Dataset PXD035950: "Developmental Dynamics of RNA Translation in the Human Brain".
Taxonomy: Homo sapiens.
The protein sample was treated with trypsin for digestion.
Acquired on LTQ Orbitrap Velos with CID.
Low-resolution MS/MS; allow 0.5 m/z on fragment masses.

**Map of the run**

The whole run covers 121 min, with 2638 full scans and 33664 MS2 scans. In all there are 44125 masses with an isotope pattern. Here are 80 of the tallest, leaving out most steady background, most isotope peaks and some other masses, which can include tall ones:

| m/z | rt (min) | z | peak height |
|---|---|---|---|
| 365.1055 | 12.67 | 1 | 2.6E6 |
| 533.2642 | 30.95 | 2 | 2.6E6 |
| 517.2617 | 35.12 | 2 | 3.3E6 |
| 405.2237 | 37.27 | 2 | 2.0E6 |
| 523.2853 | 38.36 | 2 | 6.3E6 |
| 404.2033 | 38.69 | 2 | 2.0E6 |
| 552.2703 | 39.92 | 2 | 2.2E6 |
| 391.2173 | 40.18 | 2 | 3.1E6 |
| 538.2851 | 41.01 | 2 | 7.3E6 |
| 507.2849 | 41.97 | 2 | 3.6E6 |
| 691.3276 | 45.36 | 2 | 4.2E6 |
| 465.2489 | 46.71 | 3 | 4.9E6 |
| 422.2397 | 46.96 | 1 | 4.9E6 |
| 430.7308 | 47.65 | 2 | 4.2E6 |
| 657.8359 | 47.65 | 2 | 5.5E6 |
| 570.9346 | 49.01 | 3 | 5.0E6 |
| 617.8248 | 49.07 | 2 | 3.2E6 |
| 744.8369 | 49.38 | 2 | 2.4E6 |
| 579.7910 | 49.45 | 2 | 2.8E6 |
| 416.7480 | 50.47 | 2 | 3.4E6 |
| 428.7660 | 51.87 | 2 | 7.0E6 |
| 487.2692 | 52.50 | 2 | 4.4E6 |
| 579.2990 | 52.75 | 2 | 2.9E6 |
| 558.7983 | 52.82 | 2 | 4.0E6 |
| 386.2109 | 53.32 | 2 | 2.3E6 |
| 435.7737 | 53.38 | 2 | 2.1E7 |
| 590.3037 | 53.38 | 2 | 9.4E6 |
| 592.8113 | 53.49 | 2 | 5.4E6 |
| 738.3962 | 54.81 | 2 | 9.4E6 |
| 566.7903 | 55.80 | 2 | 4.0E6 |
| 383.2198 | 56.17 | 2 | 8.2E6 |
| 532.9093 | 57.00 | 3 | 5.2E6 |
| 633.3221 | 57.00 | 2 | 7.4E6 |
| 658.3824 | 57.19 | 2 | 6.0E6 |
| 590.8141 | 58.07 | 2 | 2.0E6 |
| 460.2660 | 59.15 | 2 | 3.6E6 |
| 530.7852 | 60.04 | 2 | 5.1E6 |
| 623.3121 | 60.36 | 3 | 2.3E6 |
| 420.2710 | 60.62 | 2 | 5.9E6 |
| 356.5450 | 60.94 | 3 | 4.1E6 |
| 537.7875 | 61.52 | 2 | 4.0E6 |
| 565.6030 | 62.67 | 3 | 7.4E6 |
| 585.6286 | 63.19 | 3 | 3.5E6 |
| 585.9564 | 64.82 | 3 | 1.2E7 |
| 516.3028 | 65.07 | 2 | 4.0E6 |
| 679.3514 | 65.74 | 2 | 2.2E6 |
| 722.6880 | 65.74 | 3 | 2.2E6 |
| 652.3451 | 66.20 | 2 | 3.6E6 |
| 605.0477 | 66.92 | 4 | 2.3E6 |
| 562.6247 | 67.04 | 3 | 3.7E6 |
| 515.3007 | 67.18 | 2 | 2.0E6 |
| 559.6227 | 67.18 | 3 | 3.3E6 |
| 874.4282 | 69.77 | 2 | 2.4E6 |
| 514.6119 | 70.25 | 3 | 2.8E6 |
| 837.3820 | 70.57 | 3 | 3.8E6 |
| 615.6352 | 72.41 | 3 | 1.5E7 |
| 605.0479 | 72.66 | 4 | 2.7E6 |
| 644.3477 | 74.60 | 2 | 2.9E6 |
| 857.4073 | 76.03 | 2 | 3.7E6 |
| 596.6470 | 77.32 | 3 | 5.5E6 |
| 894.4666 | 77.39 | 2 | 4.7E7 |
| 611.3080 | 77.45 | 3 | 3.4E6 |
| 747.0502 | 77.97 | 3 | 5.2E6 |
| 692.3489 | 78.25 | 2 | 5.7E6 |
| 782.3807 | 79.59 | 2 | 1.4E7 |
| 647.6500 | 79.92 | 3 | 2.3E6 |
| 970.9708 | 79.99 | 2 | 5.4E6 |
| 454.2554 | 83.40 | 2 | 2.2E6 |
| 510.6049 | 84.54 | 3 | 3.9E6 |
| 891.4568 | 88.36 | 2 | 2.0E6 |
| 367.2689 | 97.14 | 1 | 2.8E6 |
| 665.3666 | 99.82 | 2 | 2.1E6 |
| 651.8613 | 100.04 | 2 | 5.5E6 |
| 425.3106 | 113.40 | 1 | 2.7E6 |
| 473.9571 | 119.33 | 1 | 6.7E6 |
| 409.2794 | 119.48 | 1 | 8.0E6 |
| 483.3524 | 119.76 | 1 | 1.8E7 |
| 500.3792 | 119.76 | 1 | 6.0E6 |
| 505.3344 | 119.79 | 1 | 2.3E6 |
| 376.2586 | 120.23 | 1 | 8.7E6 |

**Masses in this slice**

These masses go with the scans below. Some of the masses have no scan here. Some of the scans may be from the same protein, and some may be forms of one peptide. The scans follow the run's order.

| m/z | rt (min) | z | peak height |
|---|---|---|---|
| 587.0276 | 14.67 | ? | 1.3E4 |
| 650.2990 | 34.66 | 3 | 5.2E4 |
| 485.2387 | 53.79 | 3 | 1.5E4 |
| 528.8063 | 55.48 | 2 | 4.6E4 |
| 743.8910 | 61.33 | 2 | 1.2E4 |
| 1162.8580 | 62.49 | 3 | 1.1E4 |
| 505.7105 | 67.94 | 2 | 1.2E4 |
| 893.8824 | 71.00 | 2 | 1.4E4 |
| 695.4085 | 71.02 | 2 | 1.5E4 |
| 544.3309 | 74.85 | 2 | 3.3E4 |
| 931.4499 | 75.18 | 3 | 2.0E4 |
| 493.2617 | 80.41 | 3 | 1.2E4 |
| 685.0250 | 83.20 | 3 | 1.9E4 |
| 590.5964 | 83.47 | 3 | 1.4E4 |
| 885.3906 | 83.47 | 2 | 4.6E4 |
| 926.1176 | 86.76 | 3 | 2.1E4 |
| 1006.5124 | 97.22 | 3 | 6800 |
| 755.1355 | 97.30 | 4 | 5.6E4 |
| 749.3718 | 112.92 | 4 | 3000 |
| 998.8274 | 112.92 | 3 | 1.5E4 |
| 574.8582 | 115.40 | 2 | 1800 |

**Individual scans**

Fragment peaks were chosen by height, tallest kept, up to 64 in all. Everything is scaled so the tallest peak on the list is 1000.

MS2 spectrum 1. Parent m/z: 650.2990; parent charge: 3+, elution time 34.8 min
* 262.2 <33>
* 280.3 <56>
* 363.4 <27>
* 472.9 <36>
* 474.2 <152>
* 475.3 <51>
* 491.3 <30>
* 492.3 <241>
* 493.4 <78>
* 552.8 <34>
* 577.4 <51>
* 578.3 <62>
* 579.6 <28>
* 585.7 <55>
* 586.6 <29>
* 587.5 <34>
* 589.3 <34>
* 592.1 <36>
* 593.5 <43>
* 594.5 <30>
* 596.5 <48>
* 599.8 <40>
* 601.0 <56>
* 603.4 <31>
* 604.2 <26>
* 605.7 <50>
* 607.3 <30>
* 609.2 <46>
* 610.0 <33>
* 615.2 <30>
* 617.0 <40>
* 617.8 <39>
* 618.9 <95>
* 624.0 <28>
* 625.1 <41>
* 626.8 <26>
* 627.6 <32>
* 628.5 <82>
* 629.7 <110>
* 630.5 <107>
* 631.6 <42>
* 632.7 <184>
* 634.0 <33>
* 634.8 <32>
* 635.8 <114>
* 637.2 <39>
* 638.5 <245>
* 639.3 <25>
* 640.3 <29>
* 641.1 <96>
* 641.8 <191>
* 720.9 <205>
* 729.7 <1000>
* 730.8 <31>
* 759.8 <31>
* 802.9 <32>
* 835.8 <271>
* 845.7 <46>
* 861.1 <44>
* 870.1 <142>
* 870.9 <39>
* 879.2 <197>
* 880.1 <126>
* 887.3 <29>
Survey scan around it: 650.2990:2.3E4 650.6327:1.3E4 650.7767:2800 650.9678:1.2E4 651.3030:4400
Candidate peptides:
1. IQHSITAQDHQPTPDSC[Propionamide] - very high, 98%
Protein: Nuclear transport factor 2 (NUTF2, P61970)
Annotated peaks: y2 280.3; y4 492.3; y11²⁺ 635.8; b13²⁺ 729.7; b15²⁺ 835.8; b16²⁺ 879.2; y4-H2O 474.2; b16-H2O²⁺ 870.1; y4-H2O iso1 475.3; y4 iso1 493.4

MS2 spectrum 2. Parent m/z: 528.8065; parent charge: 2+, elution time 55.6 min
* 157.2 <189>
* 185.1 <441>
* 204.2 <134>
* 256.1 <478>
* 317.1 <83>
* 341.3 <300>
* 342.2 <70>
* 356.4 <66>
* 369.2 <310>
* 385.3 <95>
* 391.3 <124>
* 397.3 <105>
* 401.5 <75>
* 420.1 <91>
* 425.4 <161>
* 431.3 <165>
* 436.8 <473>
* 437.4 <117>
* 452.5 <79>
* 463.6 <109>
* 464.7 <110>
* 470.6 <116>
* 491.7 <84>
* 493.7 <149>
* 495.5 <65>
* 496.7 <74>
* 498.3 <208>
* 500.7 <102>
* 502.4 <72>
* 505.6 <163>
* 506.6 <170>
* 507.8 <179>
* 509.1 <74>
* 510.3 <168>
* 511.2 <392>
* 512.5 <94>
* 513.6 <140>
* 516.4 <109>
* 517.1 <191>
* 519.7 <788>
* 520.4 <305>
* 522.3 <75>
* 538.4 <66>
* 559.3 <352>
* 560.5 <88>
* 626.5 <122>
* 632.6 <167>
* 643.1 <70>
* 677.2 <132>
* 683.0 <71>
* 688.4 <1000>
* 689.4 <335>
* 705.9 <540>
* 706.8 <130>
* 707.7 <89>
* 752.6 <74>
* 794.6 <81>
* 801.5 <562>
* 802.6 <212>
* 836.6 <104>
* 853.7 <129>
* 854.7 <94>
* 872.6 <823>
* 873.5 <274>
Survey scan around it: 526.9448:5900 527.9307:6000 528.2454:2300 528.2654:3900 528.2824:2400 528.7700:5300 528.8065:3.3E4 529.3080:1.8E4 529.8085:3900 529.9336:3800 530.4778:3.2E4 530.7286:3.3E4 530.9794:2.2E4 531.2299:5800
Candidate peptides:
1. ALAIEQNLGK - very high, 99%
Protein: Microtubule-associated protein 1B (MAP1B, P46821)
Annotated peaks: y2 204.2; y4 431.3; y5 559.3; y6 688.4; y7 801.5; y7²⁺ 401.5; y8 872.6; y8²⁺ 436.8; b2 185.1; b3 256.1; b4 369.2; b5 498.3; a2 157.2; a4 341.3; p-H2O²⁺ 519.7; y5 iso1 560.5; y6 iso1 689.4; y7 iso1 802.6; y8 iso1 873.5

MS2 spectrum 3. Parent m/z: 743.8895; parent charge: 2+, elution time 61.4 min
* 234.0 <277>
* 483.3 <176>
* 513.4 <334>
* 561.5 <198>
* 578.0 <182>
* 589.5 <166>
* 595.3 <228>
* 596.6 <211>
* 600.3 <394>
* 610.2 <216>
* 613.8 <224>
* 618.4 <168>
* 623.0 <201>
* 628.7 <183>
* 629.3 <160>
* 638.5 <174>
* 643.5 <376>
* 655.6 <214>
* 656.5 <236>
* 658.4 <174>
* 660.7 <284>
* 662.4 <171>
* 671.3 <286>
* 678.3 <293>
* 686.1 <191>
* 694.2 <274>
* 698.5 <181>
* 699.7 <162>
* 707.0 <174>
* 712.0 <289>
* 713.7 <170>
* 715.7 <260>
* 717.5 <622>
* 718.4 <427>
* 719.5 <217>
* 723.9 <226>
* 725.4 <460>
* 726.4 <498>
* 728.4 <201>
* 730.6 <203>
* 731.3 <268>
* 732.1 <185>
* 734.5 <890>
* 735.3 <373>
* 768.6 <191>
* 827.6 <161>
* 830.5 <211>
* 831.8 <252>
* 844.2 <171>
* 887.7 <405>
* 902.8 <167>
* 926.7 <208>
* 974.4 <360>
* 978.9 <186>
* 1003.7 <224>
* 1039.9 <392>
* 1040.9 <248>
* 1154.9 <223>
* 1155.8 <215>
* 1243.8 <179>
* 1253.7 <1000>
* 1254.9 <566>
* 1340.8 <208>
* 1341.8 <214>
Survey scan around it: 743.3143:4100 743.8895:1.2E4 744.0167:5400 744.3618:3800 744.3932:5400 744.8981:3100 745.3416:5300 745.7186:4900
Candidate peptides:
1. KLGDVSPTQIDVSQ - very high, 98%
Protein: Microtubule-associated protein 1B (MAP1B, P46821)
Annotated peaks: y2 234.0; y5 561.5; y8 887.7; y9 974.4; b5 513.4; b6 600.3; b9 926.7; b10 1039.9; b11²⁺ 578.0; b12 1253.7; b13 1340.8; y13-NH3 1341.8; p-H2O²⁺ 734.5; b10 iso1 1040.9; b12 iso1 1254.9

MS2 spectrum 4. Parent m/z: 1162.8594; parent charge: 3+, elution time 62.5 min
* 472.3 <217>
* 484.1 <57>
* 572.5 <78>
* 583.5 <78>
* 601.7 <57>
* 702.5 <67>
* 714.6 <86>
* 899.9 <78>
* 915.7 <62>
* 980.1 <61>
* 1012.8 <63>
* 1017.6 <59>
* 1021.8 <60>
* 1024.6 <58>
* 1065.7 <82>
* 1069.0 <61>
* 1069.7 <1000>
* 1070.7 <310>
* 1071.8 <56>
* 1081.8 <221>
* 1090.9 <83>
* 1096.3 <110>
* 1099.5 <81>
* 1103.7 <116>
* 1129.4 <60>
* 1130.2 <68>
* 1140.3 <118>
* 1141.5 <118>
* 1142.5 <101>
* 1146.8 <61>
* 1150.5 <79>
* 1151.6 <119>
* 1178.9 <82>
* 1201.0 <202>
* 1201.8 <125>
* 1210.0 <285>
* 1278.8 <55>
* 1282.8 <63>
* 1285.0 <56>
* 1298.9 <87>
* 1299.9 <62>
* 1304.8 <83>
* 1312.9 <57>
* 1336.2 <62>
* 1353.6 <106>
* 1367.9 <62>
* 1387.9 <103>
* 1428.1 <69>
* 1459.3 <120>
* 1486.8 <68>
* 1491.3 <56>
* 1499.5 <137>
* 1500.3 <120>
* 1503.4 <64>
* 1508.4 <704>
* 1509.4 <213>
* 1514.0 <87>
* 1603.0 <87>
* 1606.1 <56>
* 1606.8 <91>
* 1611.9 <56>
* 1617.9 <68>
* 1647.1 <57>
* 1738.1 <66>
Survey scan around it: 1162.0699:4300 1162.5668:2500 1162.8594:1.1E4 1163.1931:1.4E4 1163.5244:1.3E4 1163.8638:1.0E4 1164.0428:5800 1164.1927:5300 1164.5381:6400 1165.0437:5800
Candidate peptides:
1. KGPAESPDEGITTTEGEGEC[Propionamide]EQTPEELEPVEK - high, 90%
Protein: Microtubule-associated protein 1B (MAP1B, P46821)
Annotated peaks: y4 472.3; y5 601.7; y6 714.6; y9 1069.7; y11 1298.9; y12 1428.1; y26²⁺ 1459.3; y29²⁺ 1603.0; b11 1081.8; b15 1514.0; b28²⁺ 1508.4; y5-H2O 583.5; b14-NH3 1367.9; b20-H2O²⁺ 1021.8; b23-H2O²⁺ 1201.0; b28-H2O²⁺ 1499.5; y9 iso1 1070.7; y11 iso1 1299.9

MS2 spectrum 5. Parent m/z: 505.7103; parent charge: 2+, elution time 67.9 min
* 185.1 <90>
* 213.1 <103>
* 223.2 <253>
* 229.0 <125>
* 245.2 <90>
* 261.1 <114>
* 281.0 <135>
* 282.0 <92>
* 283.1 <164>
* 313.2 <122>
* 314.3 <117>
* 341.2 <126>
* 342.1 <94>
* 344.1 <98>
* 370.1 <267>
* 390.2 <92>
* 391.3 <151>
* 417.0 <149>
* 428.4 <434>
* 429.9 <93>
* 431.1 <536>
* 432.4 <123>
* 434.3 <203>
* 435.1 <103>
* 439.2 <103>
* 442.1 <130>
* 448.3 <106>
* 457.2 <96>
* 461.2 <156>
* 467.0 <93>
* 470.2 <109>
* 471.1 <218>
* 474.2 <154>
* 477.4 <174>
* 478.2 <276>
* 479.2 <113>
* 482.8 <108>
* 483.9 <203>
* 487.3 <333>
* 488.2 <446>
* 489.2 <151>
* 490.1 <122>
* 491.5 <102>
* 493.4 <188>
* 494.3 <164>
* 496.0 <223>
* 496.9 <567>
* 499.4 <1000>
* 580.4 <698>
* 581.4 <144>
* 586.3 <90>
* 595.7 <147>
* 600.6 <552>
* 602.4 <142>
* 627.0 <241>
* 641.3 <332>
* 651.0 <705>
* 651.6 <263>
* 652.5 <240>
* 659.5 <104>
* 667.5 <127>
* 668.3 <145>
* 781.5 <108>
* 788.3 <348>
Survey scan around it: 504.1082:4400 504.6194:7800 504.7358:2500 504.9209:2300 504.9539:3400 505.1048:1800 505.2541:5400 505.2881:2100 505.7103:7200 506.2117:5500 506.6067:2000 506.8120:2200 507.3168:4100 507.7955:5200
Candidate peptides:
1. ADEDPIM[Oxidation]GF - high, 95%
Protein: Nuclear transport factor 2 (NUTF2, P61970)
Annotated peaks: y2 223.2; y3 370.1; y5 580.4; b4 431.1; b6 641.3; b7 788.3; p-H2O²⁺ 496.9; y5 iso1 581.4

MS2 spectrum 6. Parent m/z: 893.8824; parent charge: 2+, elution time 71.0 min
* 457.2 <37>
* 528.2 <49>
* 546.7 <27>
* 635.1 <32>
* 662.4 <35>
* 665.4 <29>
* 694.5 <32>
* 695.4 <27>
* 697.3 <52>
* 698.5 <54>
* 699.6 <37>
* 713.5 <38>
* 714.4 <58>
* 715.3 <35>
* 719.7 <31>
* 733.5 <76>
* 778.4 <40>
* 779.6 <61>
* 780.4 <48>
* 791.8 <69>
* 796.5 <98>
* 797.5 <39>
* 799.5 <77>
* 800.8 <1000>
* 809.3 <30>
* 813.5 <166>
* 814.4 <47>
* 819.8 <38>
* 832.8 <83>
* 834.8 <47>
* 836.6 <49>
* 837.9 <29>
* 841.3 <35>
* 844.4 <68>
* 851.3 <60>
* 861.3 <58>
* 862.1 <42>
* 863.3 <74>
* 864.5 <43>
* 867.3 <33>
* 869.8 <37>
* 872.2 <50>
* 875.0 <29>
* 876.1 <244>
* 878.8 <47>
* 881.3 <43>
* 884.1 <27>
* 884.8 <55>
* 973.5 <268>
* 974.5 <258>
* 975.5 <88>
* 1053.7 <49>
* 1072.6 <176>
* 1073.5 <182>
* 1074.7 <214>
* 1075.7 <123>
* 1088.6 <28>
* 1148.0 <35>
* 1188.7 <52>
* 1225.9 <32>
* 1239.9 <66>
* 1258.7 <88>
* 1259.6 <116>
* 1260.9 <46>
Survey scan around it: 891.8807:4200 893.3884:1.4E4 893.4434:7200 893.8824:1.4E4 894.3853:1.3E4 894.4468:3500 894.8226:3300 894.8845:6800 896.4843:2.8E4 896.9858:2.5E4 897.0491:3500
Candidate peptides:
1. NINDAWVC[Propionamide]TN[Deamidated]DM[Oxidation]FR - low, 40%
2. N[Deamidated]INDAWVC[Propionamide]TNDM[Oxidation]FR - very low, 20%
3. NINDAWVC[Propionamide]TNDM[Oxidation]FR picked at isotope +1 - very low, 10%
4. NIN[Deamidated]DAWVC[Propionamide]TNDM[Oxidation]FR - very low, 10%
Protein: Nuclear transport factor 2 (NUTF2, P61970), if the peptide is right
Annotated peaks under the best match: y7 974.5; y8 1073.5; y9 1259.6; b4 457.2; b6 714.4; b7 813.5; b9 1088.6; b6-NH3 697.3; b7-NH3 796.5; b6 iso1 715.3; b7-NH3 iso1 797.5; b7 iso1 814.4; y7 iso1 975.5

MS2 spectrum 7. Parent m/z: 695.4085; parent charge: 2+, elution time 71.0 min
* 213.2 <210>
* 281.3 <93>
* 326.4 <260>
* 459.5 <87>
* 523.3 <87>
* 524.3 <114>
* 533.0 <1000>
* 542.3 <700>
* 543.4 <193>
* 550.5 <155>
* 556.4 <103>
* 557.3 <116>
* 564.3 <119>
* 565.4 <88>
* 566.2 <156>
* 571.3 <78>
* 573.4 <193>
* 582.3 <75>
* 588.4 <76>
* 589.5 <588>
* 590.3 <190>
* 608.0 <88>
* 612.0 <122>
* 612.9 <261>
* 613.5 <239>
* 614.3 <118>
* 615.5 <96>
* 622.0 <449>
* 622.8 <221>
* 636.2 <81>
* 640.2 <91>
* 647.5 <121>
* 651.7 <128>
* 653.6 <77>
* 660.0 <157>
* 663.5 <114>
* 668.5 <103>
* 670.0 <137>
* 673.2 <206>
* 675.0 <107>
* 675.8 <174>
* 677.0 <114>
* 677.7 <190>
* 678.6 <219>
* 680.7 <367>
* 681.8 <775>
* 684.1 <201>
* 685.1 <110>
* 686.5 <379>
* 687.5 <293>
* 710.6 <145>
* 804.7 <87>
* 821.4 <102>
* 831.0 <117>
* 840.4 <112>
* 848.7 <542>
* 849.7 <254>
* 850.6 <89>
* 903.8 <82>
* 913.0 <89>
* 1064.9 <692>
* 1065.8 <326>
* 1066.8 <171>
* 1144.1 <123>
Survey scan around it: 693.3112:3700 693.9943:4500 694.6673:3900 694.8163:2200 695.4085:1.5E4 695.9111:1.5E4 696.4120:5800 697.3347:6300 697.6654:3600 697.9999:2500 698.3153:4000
Candidate peptides:
1. VLLPTRPAPPTVE - very high, 99%
Protein: UPF0449 protein C19orf25 (C19orf25, Q9UFG5)
Annotated peaks: y5 542.3; y6 613.5; y7 710.6; y10 1064.9; y10²⁺ 533.0; y11²⁺ 589.5; b2 213.2; b3 326.4; b6 680.7; b8 848.7; b12²⁺ 622.0; b6-NH3 663.5; b5 or y5-H2O 524.3; p-H2O²⁺ 686.5; y5 iso1 543.4; b8 iso1 849.7; y10 iso1 1065.8

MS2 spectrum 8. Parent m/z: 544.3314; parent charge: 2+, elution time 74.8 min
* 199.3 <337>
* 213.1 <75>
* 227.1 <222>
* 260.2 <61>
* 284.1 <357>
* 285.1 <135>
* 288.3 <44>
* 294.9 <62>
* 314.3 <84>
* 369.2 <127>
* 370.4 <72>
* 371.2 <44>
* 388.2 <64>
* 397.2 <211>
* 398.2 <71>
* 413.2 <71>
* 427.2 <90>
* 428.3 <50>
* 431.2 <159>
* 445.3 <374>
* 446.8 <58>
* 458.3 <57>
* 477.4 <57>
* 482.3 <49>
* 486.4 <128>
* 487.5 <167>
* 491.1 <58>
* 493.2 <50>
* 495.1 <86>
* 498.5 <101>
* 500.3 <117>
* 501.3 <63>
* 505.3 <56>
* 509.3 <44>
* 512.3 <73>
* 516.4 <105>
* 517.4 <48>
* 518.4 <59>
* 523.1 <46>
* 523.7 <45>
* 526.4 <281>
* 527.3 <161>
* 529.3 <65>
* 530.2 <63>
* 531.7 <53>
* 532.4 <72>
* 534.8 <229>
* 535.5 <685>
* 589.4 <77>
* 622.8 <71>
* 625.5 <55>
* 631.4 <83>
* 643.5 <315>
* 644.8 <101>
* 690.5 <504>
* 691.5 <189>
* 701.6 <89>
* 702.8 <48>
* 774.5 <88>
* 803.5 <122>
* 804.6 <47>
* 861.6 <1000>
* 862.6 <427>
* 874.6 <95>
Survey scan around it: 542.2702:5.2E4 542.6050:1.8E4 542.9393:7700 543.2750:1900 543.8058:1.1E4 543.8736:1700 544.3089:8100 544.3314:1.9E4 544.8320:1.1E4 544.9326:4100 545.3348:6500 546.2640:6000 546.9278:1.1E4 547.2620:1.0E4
Candidate peptides:
1. IISMVVGQLK - very high, 99%
Protein: Nuclear transport factor 2 (NUTF2, P61970)
Annotated peaks: y2 260.2; y3 388.2; y6 643.5; y7 774.5; y8 861.6; y8²⁺ 431.2; b2 227.1; b3 314.3; b5-H2O 526.4; a2 199.3; a5 516.4; b4-H2O or y4-H2O 427.2; y4 or b4 445.3; p-H2O²⁺ 535.5; y8 iso1 862.6

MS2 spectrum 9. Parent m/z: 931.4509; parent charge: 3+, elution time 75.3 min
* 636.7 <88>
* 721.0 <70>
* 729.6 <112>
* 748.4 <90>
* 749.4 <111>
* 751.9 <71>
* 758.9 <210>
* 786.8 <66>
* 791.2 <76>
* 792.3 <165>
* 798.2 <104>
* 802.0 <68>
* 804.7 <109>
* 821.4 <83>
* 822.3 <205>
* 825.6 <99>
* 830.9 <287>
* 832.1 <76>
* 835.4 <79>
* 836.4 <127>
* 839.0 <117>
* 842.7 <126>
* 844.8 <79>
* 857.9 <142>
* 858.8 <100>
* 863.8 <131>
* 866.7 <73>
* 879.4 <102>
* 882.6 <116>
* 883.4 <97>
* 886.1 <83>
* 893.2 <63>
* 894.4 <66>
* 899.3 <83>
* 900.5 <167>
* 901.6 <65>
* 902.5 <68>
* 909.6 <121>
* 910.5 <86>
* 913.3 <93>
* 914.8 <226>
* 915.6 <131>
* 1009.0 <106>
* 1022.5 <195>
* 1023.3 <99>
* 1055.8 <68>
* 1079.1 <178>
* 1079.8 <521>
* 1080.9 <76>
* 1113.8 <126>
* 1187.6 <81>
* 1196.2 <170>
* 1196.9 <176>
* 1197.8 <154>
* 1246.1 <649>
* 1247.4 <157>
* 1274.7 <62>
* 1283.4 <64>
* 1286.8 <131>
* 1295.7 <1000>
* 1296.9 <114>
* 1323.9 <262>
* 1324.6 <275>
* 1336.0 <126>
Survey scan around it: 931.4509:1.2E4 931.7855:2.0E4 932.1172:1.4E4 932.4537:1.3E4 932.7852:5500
Candidate peptides:
1. IQHSITAQDHQPTPDSC[Propionamide]IISM[Oxidation]VVGQ - low, 55%
Protein: Nuclear transport factor 2 (NUTF2, P61970), if the peptide is right
Annotated peaks: y7 749.4; b13²⁺ 729.6; b15²⁺ 835.4; b18²⁺ 1022.5; b19²⁺ 1079.1; b21²⁺ 1196.2; b24²⁺ 1323.9; b8 or b16²⁺ 879.4

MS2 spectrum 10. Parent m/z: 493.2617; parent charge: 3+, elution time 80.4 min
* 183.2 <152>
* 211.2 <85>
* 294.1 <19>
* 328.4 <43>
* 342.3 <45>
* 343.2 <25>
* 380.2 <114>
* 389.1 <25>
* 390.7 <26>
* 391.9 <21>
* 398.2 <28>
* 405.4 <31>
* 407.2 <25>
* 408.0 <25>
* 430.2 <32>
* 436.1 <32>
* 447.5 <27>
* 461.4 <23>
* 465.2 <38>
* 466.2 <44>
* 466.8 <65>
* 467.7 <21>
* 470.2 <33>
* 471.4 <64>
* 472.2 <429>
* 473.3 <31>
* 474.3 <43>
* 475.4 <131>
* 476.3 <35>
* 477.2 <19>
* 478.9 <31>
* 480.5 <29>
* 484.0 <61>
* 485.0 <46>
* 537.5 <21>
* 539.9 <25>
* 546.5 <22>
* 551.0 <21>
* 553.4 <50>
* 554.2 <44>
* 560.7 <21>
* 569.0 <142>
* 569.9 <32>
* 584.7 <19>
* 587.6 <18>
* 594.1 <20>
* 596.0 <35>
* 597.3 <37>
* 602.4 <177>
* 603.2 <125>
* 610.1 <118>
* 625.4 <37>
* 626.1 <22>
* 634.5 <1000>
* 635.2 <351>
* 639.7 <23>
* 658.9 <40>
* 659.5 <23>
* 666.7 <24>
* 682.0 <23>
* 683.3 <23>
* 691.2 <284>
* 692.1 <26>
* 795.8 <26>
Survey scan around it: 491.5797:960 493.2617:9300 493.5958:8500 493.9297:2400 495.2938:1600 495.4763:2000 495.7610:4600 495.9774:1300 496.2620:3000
Candidate peptides:
1. PIMGFHQM[Oxidation]FLLK - very high, 99%
Protein: Nuclear transport factor 2 (NUTF2, P61970)
Annotated peaks: y9²⁺ 569.0; y10²⁺ 634.5; y11²⁺ 691.2; b2 211.2; b6 683.3; b10²⁺ 610.1; a2 183.2

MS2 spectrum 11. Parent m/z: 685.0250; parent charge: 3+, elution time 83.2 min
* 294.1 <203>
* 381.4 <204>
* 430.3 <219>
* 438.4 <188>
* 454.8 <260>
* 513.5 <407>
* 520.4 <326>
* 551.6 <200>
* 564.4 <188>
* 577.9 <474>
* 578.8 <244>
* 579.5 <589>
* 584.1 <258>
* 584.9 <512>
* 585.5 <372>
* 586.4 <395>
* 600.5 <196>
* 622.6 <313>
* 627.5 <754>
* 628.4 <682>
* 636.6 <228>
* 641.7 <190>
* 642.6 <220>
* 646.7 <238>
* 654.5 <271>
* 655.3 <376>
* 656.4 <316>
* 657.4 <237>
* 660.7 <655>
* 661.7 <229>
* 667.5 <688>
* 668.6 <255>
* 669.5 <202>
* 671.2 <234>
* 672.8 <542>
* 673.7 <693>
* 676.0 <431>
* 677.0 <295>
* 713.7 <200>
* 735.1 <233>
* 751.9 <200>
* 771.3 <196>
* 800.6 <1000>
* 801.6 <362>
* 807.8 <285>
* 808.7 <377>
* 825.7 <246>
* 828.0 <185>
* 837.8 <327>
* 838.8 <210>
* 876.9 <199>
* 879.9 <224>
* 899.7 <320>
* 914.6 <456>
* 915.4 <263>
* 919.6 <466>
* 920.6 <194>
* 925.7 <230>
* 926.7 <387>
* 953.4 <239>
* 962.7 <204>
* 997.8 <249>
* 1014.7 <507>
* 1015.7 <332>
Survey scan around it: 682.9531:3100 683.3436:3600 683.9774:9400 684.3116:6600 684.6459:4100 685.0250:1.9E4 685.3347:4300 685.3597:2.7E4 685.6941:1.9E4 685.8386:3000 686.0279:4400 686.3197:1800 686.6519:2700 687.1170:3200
Compared with scan 3, the neutral mass is about 566.29 Da heavier. Recurring here: that scan's b5, b6, b9 and b11²⁺. Moved by the same mass: that scan's y2 to 800.6 (y7 here).
Candidate peptides:
1. KLGDVSPTQIDVSQFGSFK - very high, 99%
Protein: Microtubule-associated protein 1B (MAP1B, P46821)
Annotated peaks: y3 381.4; y4 438.4; y5 585.5; y7 800.6; y8 899.7; y9 1014.7; y10²⁺ 564.4; y14²⁺ 771.3; b5 513.5; b6 600.5; b9 926.7; b10²⁺ 520.4; b11²⁺ 577.9; b12²⁺ 627.5; b13²⁺ 671.2; b14²⁺ 735.1; b15²⁺ 808.7; y7 iso1 801.6; y9 iso1 1015.7

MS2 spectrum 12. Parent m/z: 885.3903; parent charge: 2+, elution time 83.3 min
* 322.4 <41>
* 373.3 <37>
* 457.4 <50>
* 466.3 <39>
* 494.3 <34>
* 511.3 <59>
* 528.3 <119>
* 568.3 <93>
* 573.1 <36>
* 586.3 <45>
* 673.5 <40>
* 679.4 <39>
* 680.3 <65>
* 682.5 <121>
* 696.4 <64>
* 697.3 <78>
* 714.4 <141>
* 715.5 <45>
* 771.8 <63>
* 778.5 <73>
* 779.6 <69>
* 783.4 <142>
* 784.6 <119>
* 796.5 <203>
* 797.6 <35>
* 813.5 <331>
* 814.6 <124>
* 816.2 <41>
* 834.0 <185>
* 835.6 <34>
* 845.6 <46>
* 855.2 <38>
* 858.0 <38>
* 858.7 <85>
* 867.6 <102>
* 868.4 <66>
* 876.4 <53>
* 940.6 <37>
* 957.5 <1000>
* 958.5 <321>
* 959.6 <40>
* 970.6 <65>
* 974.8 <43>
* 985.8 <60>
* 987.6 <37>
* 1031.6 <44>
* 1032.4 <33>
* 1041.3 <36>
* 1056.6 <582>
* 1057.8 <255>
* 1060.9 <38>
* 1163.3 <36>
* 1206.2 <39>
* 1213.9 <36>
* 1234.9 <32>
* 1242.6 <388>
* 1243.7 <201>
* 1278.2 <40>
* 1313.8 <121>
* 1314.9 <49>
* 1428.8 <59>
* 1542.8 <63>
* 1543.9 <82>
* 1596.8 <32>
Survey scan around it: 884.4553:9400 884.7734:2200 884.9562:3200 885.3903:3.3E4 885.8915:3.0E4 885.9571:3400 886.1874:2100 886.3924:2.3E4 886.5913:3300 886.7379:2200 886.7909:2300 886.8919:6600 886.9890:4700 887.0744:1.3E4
Candidate peptides:
1. NINDAWVC[Propionamide]TNDMFR - very high, 99%
Protein: Nuclear transport factor 2 (NUTF2, P61970)
Annotated peaks: y2 322.4; y4 568.3; y5 682.5; y6 783.4; y7 957.5; y8 1056.6; y9 1242.6; y10 1313.8; y11 1428.8; y12 1542.8; b4 457.4; b5 528.3; b6 714.4; b7 813.5; b8 987.6; b5-NH3 511.3; b6-H2O 696.4; b6-NH3 697.3; b7-NH3 796.5; b8-NH3 970.6; b6 iso1 715.5; b7-NH3 iso1 797.6; b7 iso1 814.6; y7 iso1 958.5; y8 iso1 1057.8; y9 iso1 1243.7; y10 iso1 1314.9

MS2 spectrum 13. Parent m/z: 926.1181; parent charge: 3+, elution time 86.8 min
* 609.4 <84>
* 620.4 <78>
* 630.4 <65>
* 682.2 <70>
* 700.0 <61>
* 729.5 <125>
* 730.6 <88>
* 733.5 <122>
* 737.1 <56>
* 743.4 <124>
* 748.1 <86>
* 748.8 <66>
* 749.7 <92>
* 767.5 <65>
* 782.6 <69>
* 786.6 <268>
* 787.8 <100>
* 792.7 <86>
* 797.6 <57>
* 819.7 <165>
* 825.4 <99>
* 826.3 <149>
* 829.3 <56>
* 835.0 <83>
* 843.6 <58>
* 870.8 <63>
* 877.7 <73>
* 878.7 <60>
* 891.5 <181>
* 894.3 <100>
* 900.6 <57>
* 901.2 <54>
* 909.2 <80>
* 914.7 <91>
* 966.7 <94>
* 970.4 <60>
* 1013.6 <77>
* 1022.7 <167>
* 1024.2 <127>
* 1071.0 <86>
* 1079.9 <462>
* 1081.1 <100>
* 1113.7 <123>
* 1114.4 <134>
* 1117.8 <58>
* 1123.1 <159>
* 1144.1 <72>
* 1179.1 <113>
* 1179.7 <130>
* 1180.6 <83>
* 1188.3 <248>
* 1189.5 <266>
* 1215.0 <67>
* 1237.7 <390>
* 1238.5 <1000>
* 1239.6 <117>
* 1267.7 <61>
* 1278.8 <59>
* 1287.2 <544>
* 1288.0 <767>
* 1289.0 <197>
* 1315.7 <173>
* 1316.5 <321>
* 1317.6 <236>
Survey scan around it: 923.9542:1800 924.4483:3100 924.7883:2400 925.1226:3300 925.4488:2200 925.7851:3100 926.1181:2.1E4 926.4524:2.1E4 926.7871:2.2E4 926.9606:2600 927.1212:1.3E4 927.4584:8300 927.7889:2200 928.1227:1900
Candidate peptides:
1. IQHSITAQDHQPTPDSC[Propionamide]IISMVVGQ - very high, 99%
Protein: Nuclear transport factor 2 (NUTF2, P61970)
Annotated peaks: y6 620.4; b11²⁺ 630.4; b13²⁺ 729.5; b18²⁺ 1022.7; b21²⁺ 1188.3; b22²⁺ 1237.7; b23²⁺ 1287.2; b24²⁺ 1315.7; b21-H2O²⁺ 1179.1; y7 or b7-H2O 733.5; b20-H2O²⁺ or b10-H2O 1113.7

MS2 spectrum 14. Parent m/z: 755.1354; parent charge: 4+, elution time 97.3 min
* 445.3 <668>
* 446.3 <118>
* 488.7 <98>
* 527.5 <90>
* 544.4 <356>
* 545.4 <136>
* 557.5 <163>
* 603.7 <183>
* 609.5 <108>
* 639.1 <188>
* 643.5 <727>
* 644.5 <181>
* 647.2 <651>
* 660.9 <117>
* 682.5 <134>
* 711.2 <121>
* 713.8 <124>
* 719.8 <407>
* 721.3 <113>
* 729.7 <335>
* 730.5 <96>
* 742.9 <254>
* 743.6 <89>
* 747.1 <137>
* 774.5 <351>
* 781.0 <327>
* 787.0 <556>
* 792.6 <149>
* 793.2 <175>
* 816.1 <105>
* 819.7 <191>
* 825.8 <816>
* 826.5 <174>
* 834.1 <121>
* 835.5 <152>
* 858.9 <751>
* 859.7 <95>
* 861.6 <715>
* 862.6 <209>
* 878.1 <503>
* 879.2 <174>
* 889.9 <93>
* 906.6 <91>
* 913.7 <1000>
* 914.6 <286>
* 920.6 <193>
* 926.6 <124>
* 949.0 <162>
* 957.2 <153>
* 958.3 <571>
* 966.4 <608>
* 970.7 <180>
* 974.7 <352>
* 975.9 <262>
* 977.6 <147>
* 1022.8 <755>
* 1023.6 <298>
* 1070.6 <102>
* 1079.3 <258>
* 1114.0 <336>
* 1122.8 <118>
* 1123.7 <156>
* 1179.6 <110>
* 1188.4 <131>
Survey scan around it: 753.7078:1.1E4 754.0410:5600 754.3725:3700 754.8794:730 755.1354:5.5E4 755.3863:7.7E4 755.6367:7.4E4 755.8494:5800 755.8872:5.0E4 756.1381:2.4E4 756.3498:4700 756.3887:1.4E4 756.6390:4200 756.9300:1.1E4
Relative to scan 13, the neutral mass is about 241.18 Da heavier. Recurring here: scan 13's b13²⁺, b18²⁺ and b21²⁺. Moved by the same mass: scan 13's y6 to 861.6 (y8 here).
Candidate peptides:
1. IQHSITAQDHQPTPDSC[Propionamide]IISMVVGQLK - high, 90%
Protein: Nuclear transport factor 2 (NUTF2, P61970)
Annotated peaks: y4 445.3; y5 544.4; y6 643.5; y7 774.5; y8 861.6; y9 974.7; y14²⁺ 781.0; b13²⁺ 729.7; b15²⁺ 835.5; b17²⁺ 966.4; b18²⁺ 1022.8; b19²⁺ 1079.3; b19³⁺ 719.8; b20²⁺ 1122.8; b21²⁺ 1188.4; b22³⁺ 825.8; b23³⁺ 858.9; b26³⁺ 958.3; b9-NH3 977.6; b15-H2O²⁺ 826.5; y4 iso1 446.3; y5 iso1 545.4; y6 iso1 644.5; y8 iso1 862.6; y9 iso1 975.9

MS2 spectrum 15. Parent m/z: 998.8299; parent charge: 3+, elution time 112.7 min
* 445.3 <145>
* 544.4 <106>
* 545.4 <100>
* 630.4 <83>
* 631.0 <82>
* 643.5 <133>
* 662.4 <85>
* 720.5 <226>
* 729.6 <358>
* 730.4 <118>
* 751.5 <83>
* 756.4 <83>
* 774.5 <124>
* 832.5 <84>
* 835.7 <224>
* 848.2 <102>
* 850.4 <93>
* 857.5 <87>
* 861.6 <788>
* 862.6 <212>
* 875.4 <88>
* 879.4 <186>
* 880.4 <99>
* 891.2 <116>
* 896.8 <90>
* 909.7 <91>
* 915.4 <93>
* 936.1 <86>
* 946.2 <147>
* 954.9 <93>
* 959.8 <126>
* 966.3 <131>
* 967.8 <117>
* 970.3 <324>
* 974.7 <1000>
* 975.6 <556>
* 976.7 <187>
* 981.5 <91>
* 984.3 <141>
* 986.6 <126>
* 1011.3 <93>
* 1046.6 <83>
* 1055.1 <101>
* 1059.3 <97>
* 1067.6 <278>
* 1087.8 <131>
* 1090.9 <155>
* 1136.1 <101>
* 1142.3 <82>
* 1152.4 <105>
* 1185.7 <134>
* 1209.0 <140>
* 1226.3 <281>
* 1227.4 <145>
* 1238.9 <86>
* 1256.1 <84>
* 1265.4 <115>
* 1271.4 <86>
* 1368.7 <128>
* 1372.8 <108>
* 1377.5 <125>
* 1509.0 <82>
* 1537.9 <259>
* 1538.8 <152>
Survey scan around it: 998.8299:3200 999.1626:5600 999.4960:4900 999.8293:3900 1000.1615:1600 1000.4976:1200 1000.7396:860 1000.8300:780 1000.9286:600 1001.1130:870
Relative to scan 14, the neutral mass is about 23.04 Da lighter. Recurring here: that scan's b13²⁺, b15²⁺, y4, y5, y6, y7, y8 and y9. Shifted by that mass, divided by the ion's charge: scan 14's b17²⁺ to 954.9, b18²⁺ to 1011.3, b19²⁺ to 1067.6.
Candidate peptides:
1. IQHSITAQDHQPTPDSC[Trioxidation]IISMVVGQLK - high, 85%
Protein: Nuclear transport factor 2 (NUTF2, P61970)
Annotated peaks: y4 445.3; y5 544.4; y6 643.5; y7 774.5; y8 861.6; y9 974.7; y10 1087.8; y11 1238.9; y14 1537.9; y22²⁺ 1209.0; y23²⁺ 1265.4; y25²⁺ 1377.5; b7 751.5; b11²⁺ 630.4; b13²⁺ 729.6; b15²⁺ 835.7; b17²⁺ 954.9; b18²⁺ 1011.3; b19²⁺ 1067.6; b22²⁺ 1226.3; b16²⁺ or b8 879.4; y8 iso1 862.6; y9 iso1 975.6; y14 iso1 1538.8

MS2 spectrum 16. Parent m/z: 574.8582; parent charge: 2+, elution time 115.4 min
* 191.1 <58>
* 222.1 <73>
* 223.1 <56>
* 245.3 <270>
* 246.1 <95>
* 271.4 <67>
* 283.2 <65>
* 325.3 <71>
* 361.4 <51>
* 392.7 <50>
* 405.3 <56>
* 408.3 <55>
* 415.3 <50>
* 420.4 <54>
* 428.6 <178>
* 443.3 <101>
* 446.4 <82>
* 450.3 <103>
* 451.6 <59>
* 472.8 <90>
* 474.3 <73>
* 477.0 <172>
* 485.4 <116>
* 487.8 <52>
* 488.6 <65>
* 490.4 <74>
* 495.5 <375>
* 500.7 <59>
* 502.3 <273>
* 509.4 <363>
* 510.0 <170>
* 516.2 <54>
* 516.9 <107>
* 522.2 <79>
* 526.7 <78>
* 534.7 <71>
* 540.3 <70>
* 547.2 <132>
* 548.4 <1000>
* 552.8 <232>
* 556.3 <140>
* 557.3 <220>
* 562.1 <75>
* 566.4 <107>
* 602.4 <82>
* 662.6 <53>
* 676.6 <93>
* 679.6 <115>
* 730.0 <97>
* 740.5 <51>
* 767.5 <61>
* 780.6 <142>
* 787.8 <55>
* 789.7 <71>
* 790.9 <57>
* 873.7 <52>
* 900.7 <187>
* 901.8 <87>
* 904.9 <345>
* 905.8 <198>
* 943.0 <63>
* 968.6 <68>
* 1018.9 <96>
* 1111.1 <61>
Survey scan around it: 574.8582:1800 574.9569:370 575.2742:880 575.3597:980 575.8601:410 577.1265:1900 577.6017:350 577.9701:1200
Candidate peptides:
1. FTIKPLGFLL - very high, 99%
Protein: Putative phospholipase B-like 2 (PLBD2, Q8NHP8)
Annotated peaks: y2 245.3; y7 787.8; y8 900.7; b4 490.4; b8 904.9; b9²⁺ 509.4; b7-NH3 740.5; y8 iso1 901.8; b8 iso1 905.8

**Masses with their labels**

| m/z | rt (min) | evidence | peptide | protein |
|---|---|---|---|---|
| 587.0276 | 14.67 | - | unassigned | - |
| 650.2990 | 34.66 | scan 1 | IQHSITAQDHQPTPDSC[Propionamide] | NUTF2 |
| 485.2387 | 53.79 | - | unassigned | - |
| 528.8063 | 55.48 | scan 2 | ALAIEQNLGK | MAP1B |
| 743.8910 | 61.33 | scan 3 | KLGDVSPTQIDVSQ | MAP1B |
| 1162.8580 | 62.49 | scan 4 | KGPAESPDEGITTTEGEGEC[Propionamide]EQTPEELEPVEK | MAP1B |
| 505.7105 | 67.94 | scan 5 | ADEDPIM[Oxidation]GF | NUTF2 |
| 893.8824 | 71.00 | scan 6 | NINDAWVC[Propionamide]TN[Deamidated]DM[Oxidation]FR (only a guess) | NUTF2, if the peptide is right |
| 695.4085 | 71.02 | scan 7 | VLLPTRPAPPTVE | C19orf25 |
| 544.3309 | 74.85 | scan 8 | IISMVVGQLK | NUTF2 |
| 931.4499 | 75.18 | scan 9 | IQHSITAQDHQPTPDSC[Propionamide]IISM[Oxidation]VVGQ (uncertain) | NUTF2, if the peptide is right |
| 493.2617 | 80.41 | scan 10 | PIMGFHQM[Oxidation]FLLK | NUTF2 |
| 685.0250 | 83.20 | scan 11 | KLGDVSPTQIDVSQFGSFK | MAP1B |
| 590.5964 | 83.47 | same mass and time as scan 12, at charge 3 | NINDAWVC[Propionamide]TNDMFR | NUTF2 |
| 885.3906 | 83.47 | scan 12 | NINDAWVC[Propionamide]TNDMFR | NUTF2 |
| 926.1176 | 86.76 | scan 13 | IQHSITAQDHQPTPDSC[Propionamide]IISMVVGQ | NUTF2 |
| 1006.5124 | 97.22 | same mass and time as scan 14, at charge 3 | IQHSITAQDHQPTPDSC[Propionamide]IISMVVGQLK | NUTF2 |
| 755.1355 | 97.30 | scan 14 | IQHSITAQDHQPTPDSC[Propionamide]IISMVVGQLK | NUTF2 |
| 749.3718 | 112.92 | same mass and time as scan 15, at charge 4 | IQHSITAQDHQPTPDSC[Trioxidation]IISMVVGQLK | NUTF2 |
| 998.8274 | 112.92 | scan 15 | IQHSITAQDHQPTPDSC[Trioxidation]IISMVVGQLK | NUTF2 |
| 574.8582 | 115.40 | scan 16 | FTIKPLGFLL | PLBD2 |

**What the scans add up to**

- Scans 1, 5, 8, 10, 12, 13, 14 and 15: 7 peptides of Nuclear transport factor 2 (NUTF2, P61970). These scans cover residues 64-120 of its 127 residues. Scans 6 and 9 may belong here too.
- Scans 2, 3, 4 and 11: 4 peptides of Microtubule-associated protein 1B (MAP1B, P46821). These scans cover residues 886-917, 1496-1514 and 2224-2233 of its 2468 residues.